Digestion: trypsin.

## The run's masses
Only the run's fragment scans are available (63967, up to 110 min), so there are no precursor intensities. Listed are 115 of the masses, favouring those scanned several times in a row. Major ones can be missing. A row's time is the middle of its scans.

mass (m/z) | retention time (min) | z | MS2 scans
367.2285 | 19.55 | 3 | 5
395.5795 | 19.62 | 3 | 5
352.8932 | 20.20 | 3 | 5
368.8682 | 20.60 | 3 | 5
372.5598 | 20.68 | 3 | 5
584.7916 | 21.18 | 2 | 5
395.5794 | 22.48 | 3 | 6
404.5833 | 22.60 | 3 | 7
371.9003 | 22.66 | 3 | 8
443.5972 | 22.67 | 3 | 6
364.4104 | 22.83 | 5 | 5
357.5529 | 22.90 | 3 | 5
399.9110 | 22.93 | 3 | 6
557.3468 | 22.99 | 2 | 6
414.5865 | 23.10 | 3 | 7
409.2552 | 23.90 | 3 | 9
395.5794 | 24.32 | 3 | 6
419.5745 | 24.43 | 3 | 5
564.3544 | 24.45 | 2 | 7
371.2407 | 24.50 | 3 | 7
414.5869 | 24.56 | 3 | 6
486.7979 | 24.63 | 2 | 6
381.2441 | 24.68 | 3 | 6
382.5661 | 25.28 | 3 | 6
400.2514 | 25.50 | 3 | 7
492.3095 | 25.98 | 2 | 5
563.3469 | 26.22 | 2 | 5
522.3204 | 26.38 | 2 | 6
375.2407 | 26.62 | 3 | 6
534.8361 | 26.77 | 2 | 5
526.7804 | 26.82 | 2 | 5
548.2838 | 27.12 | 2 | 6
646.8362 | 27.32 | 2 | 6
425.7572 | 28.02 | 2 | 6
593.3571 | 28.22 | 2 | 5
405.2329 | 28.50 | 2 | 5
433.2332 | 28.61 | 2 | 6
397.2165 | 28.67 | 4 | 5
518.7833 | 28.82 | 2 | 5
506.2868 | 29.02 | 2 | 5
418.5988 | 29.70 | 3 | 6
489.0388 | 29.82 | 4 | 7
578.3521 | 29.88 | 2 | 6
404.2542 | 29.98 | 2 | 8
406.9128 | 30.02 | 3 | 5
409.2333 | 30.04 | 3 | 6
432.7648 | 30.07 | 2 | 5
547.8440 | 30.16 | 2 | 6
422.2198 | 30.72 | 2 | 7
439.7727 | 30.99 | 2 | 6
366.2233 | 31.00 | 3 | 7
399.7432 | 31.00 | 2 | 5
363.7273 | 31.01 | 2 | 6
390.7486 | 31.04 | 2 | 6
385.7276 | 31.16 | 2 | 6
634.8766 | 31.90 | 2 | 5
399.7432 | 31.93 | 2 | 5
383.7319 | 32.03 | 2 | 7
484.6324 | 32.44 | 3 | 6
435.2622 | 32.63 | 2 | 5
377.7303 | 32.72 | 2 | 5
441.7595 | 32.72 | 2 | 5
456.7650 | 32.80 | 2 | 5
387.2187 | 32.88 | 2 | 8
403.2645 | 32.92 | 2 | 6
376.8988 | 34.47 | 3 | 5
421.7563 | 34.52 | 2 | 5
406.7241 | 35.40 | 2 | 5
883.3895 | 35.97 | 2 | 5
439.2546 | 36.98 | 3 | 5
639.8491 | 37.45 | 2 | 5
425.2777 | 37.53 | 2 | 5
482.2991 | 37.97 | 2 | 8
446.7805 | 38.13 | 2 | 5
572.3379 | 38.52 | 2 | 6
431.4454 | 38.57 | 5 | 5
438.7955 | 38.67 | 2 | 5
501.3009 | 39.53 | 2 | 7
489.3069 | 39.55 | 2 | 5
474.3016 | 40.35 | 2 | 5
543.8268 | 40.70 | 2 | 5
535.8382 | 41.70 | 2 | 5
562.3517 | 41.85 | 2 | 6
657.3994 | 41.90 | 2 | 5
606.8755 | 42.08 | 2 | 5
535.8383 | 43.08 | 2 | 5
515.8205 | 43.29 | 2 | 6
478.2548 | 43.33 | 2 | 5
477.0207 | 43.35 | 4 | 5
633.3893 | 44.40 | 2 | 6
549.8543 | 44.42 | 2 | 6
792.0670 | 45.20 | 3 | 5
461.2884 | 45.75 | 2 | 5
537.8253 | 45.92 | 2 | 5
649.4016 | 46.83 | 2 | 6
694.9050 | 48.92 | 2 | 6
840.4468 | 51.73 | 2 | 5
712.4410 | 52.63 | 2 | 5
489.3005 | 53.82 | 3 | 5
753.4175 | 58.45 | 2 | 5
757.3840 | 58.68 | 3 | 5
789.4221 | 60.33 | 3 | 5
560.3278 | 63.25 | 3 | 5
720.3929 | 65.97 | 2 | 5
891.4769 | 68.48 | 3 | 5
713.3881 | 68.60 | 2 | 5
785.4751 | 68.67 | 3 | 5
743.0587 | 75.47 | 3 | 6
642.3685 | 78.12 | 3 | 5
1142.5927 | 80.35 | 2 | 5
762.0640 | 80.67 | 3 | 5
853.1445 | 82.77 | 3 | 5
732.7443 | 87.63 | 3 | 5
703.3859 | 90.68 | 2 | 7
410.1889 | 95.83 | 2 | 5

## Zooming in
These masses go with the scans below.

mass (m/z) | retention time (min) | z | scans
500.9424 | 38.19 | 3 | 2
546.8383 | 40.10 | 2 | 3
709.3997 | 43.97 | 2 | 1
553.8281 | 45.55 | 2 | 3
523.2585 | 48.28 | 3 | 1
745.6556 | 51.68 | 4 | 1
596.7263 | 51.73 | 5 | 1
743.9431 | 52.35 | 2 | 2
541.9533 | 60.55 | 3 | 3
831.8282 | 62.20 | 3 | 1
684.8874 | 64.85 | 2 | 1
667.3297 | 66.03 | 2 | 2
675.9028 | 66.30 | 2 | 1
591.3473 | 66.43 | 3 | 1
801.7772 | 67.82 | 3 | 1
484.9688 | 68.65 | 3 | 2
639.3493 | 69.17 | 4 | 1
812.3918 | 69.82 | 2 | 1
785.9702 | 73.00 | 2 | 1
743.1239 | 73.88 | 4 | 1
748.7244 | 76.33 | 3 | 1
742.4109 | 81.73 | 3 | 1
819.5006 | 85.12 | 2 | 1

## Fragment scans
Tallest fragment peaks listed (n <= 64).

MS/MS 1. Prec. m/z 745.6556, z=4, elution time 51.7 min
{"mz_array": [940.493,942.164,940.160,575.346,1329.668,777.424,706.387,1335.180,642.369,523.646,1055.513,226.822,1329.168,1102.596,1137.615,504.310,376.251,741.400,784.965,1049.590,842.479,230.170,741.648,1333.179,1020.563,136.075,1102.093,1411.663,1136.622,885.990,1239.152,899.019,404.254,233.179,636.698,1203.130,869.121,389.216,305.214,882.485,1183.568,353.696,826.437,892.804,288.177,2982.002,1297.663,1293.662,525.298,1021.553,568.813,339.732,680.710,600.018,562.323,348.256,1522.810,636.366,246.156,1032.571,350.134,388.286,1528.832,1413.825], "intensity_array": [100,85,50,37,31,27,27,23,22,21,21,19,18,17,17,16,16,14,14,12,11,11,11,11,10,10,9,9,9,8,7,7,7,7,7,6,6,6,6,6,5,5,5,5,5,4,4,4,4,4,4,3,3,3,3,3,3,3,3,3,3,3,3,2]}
Match: [+304.2071]-AQAMAYDQIDK[+304.2071]SP[+15.9949]EEK[+304.2071]AR - 99%
Fragment ions:
  940.493 b6
  575.346 b3
  777.424 b5
  706.387 b4
  642.369 y11 3+
  523.646 y8 3+
  1055.513 b7
  226.822 y3 3+
  1102.596 y13 2+ isotope
  1137.615 y14 2+
  504.310 b2
  376.251 b1
  741.400 parent-NH3 4+
  784.965 y8 2+
  1049.590 y6
  842.479 y9 2+
  741.648 parent-NH3 4+ isotope
  1020.563 y12 2+
  136.075 Imm-Y
  1102.093 y13 2+
  1136.622 y7
  899.019 y10 2+
  404.254 y4 2+
  1203.130 y15 2+
  305.214 tag ion
  1183.568 b8
  525.298 y6 2+
  568.813 y7 2+
  339.732 y3 2+
  680.710 y12 3+
  348.256 a1
  246.156 y2
  1032.571 y6-NH3
  350.134 AYD internal

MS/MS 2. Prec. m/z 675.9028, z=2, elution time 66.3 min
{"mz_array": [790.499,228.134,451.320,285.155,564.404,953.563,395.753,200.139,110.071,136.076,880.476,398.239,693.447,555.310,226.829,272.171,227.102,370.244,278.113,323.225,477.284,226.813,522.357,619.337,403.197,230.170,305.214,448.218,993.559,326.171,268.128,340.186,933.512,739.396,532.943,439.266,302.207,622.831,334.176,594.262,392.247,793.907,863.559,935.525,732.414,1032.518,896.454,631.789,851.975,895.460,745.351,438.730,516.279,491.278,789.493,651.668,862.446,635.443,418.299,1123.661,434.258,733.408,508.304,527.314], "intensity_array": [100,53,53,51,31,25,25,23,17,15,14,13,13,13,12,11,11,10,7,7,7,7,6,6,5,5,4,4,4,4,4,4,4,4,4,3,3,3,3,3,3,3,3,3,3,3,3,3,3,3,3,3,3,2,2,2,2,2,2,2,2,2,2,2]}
Match: NIGIYPEIK[+304.2071] - 99%
Fragment ions:
  790.499 y4
  228.134 b2
  451.320 y1
  285.155 b3
  564.404 y2
  953.563 y5
  395.753 y4 2+
  200.139 a2
  136.076 Imm-Y
  398.239 b4
  693.447 y3
  227.102 PE internal
  370.244 a4
  477.284 y5 2+
  305.214 tag ion
  268.128 b3-NH3
  340.186 PEI internal
  334.176 GIY internal
  1123.661 y7

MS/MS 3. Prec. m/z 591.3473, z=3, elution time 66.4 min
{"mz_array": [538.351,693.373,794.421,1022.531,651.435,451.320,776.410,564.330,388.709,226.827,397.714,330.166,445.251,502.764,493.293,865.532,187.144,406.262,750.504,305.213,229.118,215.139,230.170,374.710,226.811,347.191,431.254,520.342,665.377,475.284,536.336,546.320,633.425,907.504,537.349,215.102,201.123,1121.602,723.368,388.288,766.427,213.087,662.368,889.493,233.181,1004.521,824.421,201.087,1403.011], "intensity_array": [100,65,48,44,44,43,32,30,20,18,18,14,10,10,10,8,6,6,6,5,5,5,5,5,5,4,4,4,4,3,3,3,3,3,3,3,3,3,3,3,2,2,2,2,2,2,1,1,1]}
Match: [+304.2071]-TSAETIDVLSK[+304.2071] - 99%
Fragment ions:
  538.351 y2
  693.373 b4
  794.421 b5
  1022.531 b7
  651.435 y3
  451.320 y1
  776.410 b5-H2O
  564.330 b3
  330.166 TID internal
  493.293 b2
  865.532 y5
  187.144 TI-CO internal
  406.262 b1
  750.504 y4
  305.213 tag ion
  229.118 ID internal
  215.139 TI internal
  520.342 y2-H2O
  665.377 a4
  475.284 b2-H2O
  536.336 a3
  546.320 b3-H2O
  633.425 y3-H2O
  907.504 b6
  215.102 DV internal
  201.123 LS internal
  1121.602 b8
  766.427 a5
  889.493 b6-H2O
  1004.521 b7-H2O
  201.087 AE internal

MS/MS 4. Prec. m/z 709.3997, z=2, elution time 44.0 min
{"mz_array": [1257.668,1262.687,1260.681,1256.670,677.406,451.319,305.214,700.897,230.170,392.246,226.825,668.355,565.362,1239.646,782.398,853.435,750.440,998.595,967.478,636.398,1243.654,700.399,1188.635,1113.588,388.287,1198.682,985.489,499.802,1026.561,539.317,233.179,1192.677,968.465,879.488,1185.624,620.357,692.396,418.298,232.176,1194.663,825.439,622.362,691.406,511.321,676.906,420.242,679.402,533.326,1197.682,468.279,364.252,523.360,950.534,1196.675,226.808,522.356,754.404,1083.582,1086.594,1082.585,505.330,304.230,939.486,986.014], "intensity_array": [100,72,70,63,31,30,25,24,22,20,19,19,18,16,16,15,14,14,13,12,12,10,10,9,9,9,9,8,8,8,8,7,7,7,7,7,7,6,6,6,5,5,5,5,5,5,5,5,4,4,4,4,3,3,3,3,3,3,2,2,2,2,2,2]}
Match: [+304.2071]-SFENANK[+304.2071] - 99%
Fragment ions:
  451.319 y1
  305.214 tag ion
  392.246 b1
  668.355 b3
  565.362 y2
  782.398 b4
  853.435 b5
  750.440 y4
  967.478 b6
  636.398 y3
  700.399 parent-H2O 2+
  1026.561 y6
  539.317 b2
  879.488 y5
  825.439 a5
  511.321 a2
  364.252 a1
  754.404 a4
  939.486 a6

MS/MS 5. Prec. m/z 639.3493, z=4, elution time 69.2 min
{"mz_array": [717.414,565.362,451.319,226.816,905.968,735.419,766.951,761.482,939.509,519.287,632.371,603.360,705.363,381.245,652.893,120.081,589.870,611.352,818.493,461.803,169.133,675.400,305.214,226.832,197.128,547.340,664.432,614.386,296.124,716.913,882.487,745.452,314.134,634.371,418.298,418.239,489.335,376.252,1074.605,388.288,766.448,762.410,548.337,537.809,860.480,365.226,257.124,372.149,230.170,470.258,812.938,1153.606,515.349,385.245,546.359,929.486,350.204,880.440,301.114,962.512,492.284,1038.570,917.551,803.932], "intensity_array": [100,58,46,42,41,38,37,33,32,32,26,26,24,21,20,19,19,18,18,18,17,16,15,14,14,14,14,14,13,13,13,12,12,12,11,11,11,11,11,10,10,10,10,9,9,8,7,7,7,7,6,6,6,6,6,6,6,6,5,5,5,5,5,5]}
Match: [+304.2071]-LESTFGVDANAAPSEPVNK[+304.2071] - 99%
Fragment ions:
  717.414 b4-H2O
  565.362 y2
  451.319 y1
  735.419 b4
  761.482 y4
  939.509 b6
  381.245 y4 2+
  120.081 Imm-F
  169.133 PV-CO internal
  305.214 tag ion
  197.128 PV internal
  547.340 b2
  664.432 y3
  296.124 PSE-H2O internal
  882.487 b5
  314.134 PSE internal
  634.371 b3
  418.298 b1
  1074.605 y7
  548.337 y2-NH3
  537.809 y7 2+
  257.124 ANA internal
  372.149 DANA internal
  1153.606 b8
  301.114 DAN internal
  1038.570 b7

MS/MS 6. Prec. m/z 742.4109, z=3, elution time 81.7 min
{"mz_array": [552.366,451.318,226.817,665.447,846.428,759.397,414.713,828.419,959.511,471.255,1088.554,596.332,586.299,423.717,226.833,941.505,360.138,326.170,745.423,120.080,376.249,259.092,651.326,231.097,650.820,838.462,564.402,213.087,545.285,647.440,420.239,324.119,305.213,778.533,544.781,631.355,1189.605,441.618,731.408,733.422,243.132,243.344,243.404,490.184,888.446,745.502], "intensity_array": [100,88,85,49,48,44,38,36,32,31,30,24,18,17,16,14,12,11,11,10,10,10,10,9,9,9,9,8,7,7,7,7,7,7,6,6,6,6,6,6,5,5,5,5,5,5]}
Match: [+304.2071]-AGYYSLETEELLTK[+304.2071] - 99%
Fragment ions:
  552.366 y2
  451.318 y1
  665.447 y3
  846.428 b5
  759.397 b4
  828.419 b5-H2O
  959.511 b6
  1088.554 b7
  596.332 b3
  941.505 b6-H2O
  360.138 ETE internal
  376.249 b1
  259.092 EE internal
  231.097 ET internal
  213.087 ET-H2O internal
  647.440 y3-H2O
  305.213 tag ion
  778.533 y4
  1189.605 b8
  243.132 LE internal

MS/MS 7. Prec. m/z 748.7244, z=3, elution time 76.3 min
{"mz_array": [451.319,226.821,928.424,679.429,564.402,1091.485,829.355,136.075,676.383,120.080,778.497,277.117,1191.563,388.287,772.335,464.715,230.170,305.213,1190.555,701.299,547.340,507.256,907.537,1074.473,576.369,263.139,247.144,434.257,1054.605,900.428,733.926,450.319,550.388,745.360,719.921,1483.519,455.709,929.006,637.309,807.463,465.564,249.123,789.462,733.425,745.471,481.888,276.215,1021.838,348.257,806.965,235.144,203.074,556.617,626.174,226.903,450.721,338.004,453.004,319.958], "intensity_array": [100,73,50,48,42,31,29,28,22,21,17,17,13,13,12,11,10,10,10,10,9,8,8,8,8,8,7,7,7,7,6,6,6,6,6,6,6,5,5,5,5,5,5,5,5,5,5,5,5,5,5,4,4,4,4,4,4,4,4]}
Match: NTYHNAAGVYVFEVDLK[+304.2071] - 99%
Fragment ions:
  451.319 y1
  928.424 b9
  679.429 y3
  564.402 y2
  1091.485 b10
  829.355 b8
  136.075 Imm-Y
  120.080 Imm-F
  778.497 y4
  277.117 FE internal
  1191.563 b11 isotope
  772.335 b7
  464.715 b9 2+
  305.213 tag ion
  1190.555 b11
  701.299 b6
  907.537 y5
  263.139 VY internal
  247.144 VF internal
  1054.605 y6
  900.428 a9
  455.709 b9-H2O 2+
  249.123 FE-CO internal
  235.144 VY-CO internal

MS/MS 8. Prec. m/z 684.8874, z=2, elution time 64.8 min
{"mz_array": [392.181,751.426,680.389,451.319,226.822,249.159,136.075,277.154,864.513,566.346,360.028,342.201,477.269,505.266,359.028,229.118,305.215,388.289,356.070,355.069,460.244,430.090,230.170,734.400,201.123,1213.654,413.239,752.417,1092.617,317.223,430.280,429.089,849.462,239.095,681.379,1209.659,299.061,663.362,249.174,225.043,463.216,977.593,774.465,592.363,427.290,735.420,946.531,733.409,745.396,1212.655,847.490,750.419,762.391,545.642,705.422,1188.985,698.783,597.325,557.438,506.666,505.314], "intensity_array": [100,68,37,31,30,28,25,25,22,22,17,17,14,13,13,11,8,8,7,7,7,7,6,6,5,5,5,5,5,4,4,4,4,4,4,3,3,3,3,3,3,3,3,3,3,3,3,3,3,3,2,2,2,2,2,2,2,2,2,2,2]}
Match: YLDLIANDK[+304.2071] - 99%
Fragment ions:
  392.181 b3
  751.426 y4
  680.389 y3
  451.319 y1
  249.159 a2
  136.075 Imm-Y
  277.154 b2
  864.513 y5
  566.346 y2
  342.201 LDL internal
  477.269 a4
  505.266 b4
  229.118 LD internal
  305.215 tag ion
  734.400 y4-NH3
  201.123 LD-CO internal
  413.239 DLIA internal
  1092.617 y7
  663.362 y3-NH3
  977.593 y6
  733.409 y4-H2O
  847.490 y5-NH3

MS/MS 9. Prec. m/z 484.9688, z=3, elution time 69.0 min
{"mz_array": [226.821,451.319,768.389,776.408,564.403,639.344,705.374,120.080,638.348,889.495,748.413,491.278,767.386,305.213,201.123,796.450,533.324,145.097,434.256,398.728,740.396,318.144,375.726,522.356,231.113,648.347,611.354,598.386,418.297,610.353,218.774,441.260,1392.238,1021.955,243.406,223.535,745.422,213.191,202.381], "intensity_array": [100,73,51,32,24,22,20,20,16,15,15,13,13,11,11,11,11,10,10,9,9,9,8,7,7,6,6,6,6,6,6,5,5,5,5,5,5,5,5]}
Match: [+304.2071]-LDDGALLK[+304.2071] - 98%
Fragment ions:
  451.319 y1
  776.408 b5
  564.403 y2
  705.374 b4
  889.495 b6
  748.413 a5
  305.213 tag ion
  533.324 b2
  648.347 b3
  418.297 b1

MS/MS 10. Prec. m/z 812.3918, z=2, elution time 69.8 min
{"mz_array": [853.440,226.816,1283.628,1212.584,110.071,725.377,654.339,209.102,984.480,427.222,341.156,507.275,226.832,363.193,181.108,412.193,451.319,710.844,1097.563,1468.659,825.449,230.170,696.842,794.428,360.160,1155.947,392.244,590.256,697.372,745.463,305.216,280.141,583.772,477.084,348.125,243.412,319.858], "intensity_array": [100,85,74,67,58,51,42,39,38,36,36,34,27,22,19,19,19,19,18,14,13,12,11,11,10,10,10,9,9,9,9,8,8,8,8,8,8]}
Match: [+304.2071]-SDFAQMLDAHAN - 99%
Fragment ions:
  853.440 b5
  1283.628 b9
  1212.584 b8
  110.071 Imm-H
  725.377 b4
  654.339 b3
  209.102 AH internal
  984.480 b6
  341.156 y3
  507.275 b2
  181.108 AH-CO internal
  412.193 y4
  710.844 b10 2+
  1097.563 b7
  360.160 MLD internal
  392.244 b1
  305.216 tag ion
  280.141 AHA internal

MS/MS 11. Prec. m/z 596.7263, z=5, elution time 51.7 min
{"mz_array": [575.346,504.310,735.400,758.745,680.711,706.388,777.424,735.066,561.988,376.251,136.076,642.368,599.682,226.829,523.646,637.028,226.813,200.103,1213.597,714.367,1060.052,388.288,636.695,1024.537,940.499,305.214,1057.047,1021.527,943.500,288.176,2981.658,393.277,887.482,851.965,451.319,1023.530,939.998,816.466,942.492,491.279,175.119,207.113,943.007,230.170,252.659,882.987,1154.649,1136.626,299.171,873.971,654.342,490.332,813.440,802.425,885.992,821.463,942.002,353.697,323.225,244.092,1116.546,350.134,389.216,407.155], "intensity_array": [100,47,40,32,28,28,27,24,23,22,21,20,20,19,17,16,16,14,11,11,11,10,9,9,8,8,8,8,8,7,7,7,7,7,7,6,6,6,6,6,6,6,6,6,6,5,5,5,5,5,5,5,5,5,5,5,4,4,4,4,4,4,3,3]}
The same neutral mass as scan 1, at another charge and at about the same time. The peaks in common include scan 1's b2, b3, b4, b5, y7, y8 3+, y11 3+ and y12 3+.
Match: [+304.2071]-AQAMAYDQIDK[+304.2071]SP[+15.9949]EEK[+304.2071]AR - 70%
Fragment ions:
  575.346 b3
  504.310 b2
  735.400 y13 3+ isotope
  758.745 y14 3+
  680.711 y12 3+
  706.388 b4
  777.424 b5
  735.066 y13 3+
  561.988 y9 3+
  376.251 b1
  136.076 Imm-Y
  642.368 y11 3+
  599.682 y10 3+
  523.646 y8 3+
  200.103 QA internal
  305.214 tag ion
  175.119 y1
  1136.626 y7
  802.425 y15 3+
  244.092 DQ internal
  350.134 AYD internal
  407.155 YDQ internal

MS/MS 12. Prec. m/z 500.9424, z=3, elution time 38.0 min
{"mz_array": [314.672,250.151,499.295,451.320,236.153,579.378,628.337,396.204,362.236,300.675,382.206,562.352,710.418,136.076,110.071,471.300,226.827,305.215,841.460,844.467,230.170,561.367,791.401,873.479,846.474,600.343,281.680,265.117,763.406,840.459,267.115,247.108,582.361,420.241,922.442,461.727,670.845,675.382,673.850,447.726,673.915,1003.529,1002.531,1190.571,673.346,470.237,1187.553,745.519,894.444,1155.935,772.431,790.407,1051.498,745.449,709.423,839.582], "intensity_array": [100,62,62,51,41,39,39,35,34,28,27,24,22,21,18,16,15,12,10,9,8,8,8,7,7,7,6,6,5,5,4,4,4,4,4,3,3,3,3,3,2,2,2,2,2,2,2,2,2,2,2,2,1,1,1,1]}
Match: [+304.2071]-GHEYMQK[+304.2071] - 99%
Fragment ions:
  314.672 b3 2+
  250.151 b2 2+
  499.295 b2
  451.320 y1
  579.378 y2
  628.337 b3
  396.204 b4 2+
  362.236 b1
  562.352 y2-NH3
  710.418 y3
  136.076 Imm-Y
  110.071 Imm-H
  471.300 a2
  305.215 tag ion
  561.367 y2-H2O
  791.401 b4
  873.479 y4
  600.343 a3
  281.680 y2-NH3 2+
  763.406 a4
  922.442 b5
  461.727 b5 2+
  1003.529 y5 isotope
  1002.531 y5
  894.444 a5

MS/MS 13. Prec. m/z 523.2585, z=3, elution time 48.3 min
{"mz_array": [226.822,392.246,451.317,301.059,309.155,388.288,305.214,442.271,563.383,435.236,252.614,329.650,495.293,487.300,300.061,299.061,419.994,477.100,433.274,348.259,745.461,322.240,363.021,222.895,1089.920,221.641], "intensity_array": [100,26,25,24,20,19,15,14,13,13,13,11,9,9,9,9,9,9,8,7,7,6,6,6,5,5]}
Match: unidentified

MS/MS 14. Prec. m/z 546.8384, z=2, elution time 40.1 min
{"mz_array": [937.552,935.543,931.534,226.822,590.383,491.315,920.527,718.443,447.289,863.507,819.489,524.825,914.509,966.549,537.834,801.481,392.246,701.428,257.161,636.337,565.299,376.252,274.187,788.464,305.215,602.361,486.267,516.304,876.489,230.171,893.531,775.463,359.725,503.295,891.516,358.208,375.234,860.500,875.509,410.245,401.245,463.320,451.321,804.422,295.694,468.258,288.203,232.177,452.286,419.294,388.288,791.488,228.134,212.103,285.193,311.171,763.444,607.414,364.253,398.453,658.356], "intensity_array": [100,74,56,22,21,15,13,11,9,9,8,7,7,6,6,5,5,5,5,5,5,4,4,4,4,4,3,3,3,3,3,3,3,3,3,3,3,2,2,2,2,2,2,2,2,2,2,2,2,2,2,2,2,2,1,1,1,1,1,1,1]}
Match: [+304.2071]-SVVQTVR - 99%
Fragment ions:
  590.383 b3
  491.315 b2
  718.443 b4
  819.489 b5
  537.834 parent-H2O 2+
  801.481 b5-H2O
  392.246 b1
  701.428 y6
  257.161 y2-NH3
  274.187 y2
  305.215 tag ion
  602.361 y5
  486.267 y4-NH3
  503.295 y4
  358.208 y3-NH3
  375.234 y3
  463.320 a2
  364.253 a1

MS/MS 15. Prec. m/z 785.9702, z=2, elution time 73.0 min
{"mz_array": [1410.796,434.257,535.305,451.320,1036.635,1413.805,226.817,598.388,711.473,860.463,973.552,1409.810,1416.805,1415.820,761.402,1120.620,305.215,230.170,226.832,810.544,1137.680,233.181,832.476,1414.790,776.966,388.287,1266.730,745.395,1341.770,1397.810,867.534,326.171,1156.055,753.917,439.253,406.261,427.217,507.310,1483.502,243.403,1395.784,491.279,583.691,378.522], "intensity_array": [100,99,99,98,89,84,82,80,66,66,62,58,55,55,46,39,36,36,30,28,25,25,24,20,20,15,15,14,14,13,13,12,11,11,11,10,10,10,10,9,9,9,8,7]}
Match: [+304.2071]-ETPEVLFK[+304.2071] - 99%
Fragment ions:
  434.257 b1
  535.305 b2
  451.320 y1
  1036.635 y6
  598.388 y2
  711.473 y3
  860.463 b5
  973.552 b6
  761.402 b4
  1120.620 b7
  305.215 tag ion
  810.544 y4
  1137.680 y7
  832.476 a5
  776.966 parent-H2O 2+
  326.171 PEV internal
  439.253 PEVL internal
  406.261 a1
  427.217 TPEV internal
  507.310 a2

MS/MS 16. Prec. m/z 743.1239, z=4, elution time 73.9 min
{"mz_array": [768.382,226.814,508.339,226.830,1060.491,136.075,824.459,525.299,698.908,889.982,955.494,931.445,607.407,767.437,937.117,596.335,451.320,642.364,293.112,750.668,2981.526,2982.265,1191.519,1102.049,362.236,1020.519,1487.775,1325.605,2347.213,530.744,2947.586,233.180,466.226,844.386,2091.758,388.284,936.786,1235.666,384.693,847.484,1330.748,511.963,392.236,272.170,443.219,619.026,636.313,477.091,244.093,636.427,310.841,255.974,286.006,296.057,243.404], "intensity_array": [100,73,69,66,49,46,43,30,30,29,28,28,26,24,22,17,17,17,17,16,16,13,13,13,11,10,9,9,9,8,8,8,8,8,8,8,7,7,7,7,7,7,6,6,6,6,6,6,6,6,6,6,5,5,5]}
Match: [+304.2071]-GYAGDYEMMNHLYRDELVGK[+304.2071] - 99%
Fragment ions:
  768.382 b5
  508.339 y2
  1060.491 b7
  136.075 Imm-Y
  824.459 y11 2+
  525.299 b2
  698.908 y9 2+
  889.982 y12 2+
  955.494 y13 2+
  931.445 b6
  607.407 y3
  767.437 y10 2+
  596.335 b3
  451.320 y1
  642.364 y8 2+
  293.112 YE internal
  750.668 b16 3+
  1191.519 b8
  362.236 b1
  511.963 y10 3+
  244.093 AGD internal

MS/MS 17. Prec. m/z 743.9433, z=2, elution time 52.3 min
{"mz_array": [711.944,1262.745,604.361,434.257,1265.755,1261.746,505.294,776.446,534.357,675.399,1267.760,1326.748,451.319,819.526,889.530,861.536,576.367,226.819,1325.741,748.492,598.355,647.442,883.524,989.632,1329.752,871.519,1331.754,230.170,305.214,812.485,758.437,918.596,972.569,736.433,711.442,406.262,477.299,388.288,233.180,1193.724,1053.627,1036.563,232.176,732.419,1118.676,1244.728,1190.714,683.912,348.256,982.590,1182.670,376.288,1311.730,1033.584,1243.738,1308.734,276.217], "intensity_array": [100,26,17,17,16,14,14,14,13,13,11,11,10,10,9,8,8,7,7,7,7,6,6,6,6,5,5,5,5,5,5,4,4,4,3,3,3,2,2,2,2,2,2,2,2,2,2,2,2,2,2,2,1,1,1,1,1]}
Match: [+304.2071]-EAVATIM[+15.9949]K[+304.2071] - 99%
Fragment ions:
  711.944 parent-CH4SO 2+
  604.361 b3
  434.257 b1
  505.294 b2
  776.446 b5
  534.357 y2-CH4SO
  675.399 b4
  451.319 y1
  819.526 y5-CH4SO
  889.530 b6
  861.536 a6
  576.367 a3
  748.492 y4-CH4SO
  598.355 y2
  647.442 y3-CH4SO
  883.524 y5
  989.632 y7-CH4SO
  871.519 b6-H2O
  305.214 tag ion
  812.485 y4
  758.437 b5-H2O
  918.596 y6-CH4SO
  972.569 b7-CH4SO
  711.442 y3
  406.262 a1
  477.299 a2
  1053.627 y7
  1036.563 b7
  982.590 y6

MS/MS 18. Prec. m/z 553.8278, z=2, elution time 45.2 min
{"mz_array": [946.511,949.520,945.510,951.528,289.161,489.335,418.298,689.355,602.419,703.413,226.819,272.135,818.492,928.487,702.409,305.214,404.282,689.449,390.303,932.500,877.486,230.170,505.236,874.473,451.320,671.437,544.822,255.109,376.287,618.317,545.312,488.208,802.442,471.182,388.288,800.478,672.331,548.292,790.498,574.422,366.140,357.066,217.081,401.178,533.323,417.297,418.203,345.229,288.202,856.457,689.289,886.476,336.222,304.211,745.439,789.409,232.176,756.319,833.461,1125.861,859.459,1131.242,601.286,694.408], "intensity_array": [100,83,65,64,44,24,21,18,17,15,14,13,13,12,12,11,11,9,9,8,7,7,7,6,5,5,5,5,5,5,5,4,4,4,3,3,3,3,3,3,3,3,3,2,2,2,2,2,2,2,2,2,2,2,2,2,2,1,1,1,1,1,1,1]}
Match: [+304.2071]-IAISENR - 99%
Fragment ions:
  289.161 y2
  489.335 b2
  418.298 b1
  689.355 y6
  602.419 b3
  272.135 y2-NH3
  818.492 b5
  305.214 tag ion
  689.449 b4
  390.303 a1
  505.236 y4
  671.437 b4-H2O
  544.822 parent-H2O 2+
  618.317 y5
  545.312 parent-NH3 2+
  488.208 y4-NH3
  800.478 b5-H2O
  672.331 y6-NH3
  790.498 a5
  574.422 a3
  401.178 y3-NH3
  418.203 y3
  601.286 y5-NH3

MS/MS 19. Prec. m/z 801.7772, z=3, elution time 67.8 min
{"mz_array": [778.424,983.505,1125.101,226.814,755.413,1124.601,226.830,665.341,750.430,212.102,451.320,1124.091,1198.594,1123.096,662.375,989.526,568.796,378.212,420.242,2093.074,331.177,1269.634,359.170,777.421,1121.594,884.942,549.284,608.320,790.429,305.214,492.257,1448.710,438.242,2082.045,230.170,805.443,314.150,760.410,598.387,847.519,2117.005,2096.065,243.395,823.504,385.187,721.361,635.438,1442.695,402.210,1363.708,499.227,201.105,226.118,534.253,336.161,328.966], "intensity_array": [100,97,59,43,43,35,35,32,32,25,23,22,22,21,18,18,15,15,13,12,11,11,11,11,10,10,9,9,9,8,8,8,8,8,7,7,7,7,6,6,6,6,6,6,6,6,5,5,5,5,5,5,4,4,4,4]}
Match: [+304.2071]-DEIQFYATGARPDLAK[+304.2071] - 90%
Fragment ions:
  451.320 y1
  662.375 b3
  420.242 b1
  884.942 b13 2+
  549.284 b2
  790.429 b4
  305.214 tag ion
  847.519 y5
  635.438 y3

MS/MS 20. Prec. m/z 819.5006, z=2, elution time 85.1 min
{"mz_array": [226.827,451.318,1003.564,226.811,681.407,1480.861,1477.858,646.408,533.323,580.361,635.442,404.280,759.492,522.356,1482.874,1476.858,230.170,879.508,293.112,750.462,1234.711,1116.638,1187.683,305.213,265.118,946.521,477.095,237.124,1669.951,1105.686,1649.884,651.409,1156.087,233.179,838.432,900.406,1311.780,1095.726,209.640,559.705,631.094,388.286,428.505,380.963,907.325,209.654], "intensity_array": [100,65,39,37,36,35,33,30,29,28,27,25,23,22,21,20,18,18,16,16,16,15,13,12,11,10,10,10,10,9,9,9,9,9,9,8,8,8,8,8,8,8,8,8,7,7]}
Match: [+304.2071]-VELIEDLAK[+304.2071] - 99%
Fragment ions:
  451.318 y1
  1003.564 b6
  646.408 b3
  533.323 b2
  635.442 y3
  404.280 b1
  759.492 b4
  522.356 y2
  879.508 y5
  750.462 y4
  1234.711 y8
  1116.638 b7
  1187.683 b8
  305.213 tag ion
  1105.686 y7

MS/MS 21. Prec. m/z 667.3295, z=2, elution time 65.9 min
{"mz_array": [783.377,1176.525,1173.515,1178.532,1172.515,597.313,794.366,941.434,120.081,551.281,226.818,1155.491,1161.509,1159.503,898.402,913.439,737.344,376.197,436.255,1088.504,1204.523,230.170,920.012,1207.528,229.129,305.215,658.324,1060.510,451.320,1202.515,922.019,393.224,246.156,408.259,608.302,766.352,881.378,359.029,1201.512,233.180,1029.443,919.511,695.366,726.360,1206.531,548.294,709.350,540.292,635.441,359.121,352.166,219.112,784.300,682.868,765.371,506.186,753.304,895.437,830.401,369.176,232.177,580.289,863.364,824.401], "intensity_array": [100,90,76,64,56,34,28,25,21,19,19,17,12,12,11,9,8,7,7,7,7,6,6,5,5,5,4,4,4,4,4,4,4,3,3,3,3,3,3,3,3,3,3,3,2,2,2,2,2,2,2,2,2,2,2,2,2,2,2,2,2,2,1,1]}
Match: [+304.2071]-MDGEGFFAR - 99%
Fragment ions:
  783.377 y7
  597.313 y5
  794.366 b5
  941.434 b6
  120.081 Imm-F
  551.281 b2
  898.402 y8
  913.439 a6
  737.344 b4
  376.197 y3-NH3
  436.255 b1
  1088.504 b7
  229.129 y2-NH3
  305.215 tag ion
  658.324 parent-H2O 2+
  1060.510 a7
  393.224 y3
  246.156 y2
  408.259 a1
  608.302 b3
  766.352 y7-NH3
  881.378 y8-NH3
  726.360 y6
  709.350 a4
  540.292 y4
  359.121 DGEG internal
  352.166 GFF internal
  219.112 FA internal
  765.371 y7-H2O
  580.289 y5-NH3

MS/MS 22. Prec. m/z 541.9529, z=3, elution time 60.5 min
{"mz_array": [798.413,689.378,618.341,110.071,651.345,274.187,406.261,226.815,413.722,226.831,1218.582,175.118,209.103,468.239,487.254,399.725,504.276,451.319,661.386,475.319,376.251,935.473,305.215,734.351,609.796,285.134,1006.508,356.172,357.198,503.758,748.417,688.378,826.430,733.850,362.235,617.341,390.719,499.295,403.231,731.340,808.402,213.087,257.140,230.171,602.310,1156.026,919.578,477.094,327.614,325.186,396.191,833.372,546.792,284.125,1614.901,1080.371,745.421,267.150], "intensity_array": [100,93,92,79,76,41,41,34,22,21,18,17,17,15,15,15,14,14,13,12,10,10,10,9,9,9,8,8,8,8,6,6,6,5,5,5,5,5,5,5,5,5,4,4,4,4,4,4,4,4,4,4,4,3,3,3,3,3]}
Match: [+304.2071]-TPDAHFFTEVR - 99%
Fragment ions:
  798.413 y6
  689.378 b4
  618.341 b3
  110.071 Imm-H
  651.345 y5
  274.187 y2
  406.261 b1
  413.722 b5 2+
  1218.582 y10
  175.118 y1
  209.103 AH internal
  468.239 y7 2+
  487.254 b6 2+
  504.276 y4
  661.386 a4
  475.319 a2
  935.473 y7
  305.215 tag ion
  609.796 y10 2+
  285.134 HF internal
  1006.508 y8
  356.172 AHF internal
  503.758 y8 2+
  826.430 b5
  403.231 y3
  213.087 PD internal
  257.140 HF-CO internal
  602.310 b8-H2O 2+
  396.191 FFT internal
  284.125 PDA internal

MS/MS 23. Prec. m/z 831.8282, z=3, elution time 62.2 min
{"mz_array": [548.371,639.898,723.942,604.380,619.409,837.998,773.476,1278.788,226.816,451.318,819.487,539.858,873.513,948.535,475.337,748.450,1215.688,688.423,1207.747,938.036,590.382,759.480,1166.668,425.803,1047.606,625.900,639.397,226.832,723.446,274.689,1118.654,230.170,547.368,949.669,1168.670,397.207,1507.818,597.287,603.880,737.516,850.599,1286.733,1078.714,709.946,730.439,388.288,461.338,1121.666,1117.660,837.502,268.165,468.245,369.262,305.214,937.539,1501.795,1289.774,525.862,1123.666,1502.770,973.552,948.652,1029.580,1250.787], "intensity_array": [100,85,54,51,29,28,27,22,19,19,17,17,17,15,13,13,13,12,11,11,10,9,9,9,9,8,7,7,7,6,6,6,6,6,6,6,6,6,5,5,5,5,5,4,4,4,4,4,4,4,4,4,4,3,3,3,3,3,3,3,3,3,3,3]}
Match: [+304.2071]-K[+304.2071]LVEEAPAVEAEAPK[+304.2071] - 99%
Fragment ions:
  548.371 y2
  639.898 b6 2+
  723.942 b8 2+
  604.380 b5 2+
  619.409 y3
  837.998 b10 2+
  773.476 b9 2+
  1278.788 b6
  451.318 y1
  819.487 y5
  539.858 b4 2+
  873.513 b11 2+
  948.535 y6
  475.337 b3 2+
  748.450 y4
  1215.688 y9
  688.423 b7 2+
  1207.747 b5
  938.036 b12 2+
  425.803 b2 2+
  1047.606 y7
  274.689 y2 2+
  949.669 b3
  397.207 PAVE internal
  597.287 PAVEAE internal
  737.516 b1
  850.599 b2
  1286.733 y10
  1078.714 b4
  730.439 y4-H2O
  268.165 PAV internal
  468.245 PAVEA internal
  369.262 b1 2+
  305.214 tag ion
  973.552 b13 2+
  1029.580 y7-H2O
  1250.787 a6

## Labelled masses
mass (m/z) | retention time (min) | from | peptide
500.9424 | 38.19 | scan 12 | [+304.2071]-GHEYMQK[+304.2071]
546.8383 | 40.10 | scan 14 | [+304.2071]-SVVQTVR
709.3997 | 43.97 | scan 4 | [+304.2071]-SFENANK[+304.2071]
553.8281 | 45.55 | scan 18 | [+304.2071]-IAISENR
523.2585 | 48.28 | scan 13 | unlabelled
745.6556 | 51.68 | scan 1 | [+304.2071]-AQAMAYDQIDK[+304.2071]SP[+15.9949]EEK[+304.2071]AR
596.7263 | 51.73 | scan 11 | [+304.2071]-AQAMAYDQIDK[+304.2071]SP[+15.9949]EEK[+304.2071]AR (uncertain)
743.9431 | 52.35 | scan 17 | [+304.2071]-EAVATIM[+15.9949]K[+304.2071]
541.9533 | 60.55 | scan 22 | [+304.2071]-TPDAHFFTEVR
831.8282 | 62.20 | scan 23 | [+304.2071]-K[+304.2071]LVEEAPAVEAEAPK[+304.2071]
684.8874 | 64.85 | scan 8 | YLDLIANDK[+304.2071]
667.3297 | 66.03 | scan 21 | [+304.2071]-MDGEGFFAR
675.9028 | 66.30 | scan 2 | NIGIYPEIK[+304.2071]
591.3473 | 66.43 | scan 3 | [+304.2071]-TSAETIDVLSK[+304.2071]
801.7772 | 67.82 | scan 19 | [+304.2071]-DEIQFYATGARPDLAK[+304.2071]
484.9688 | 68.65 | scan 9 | [+304.2071]-LDDGALLK[+304.2071]
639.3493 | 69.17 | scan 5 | [+304.2071]-LESTFGVDANAAPSEPVNK[+304.2071]
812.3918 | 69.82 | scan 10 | [+304.2071]-SDFAQMLDAHAN
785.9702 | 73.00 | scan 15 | [+304.2071]-ETPEVLFK[+304.2071]
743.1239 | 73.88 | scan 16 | [+304.2071]-GYAGDYEMMNHLYRDELVGK[+304.2071]
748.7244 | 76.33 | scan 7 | NTYHNAAGVYVFEVDLK[+304.2071]
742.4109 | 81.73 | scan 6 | [+304.2071]-AGYYSLETEELLTK[+304.2071]
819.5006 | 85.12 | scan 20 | [+304.2071]-VELIEDLAK[+304.2071]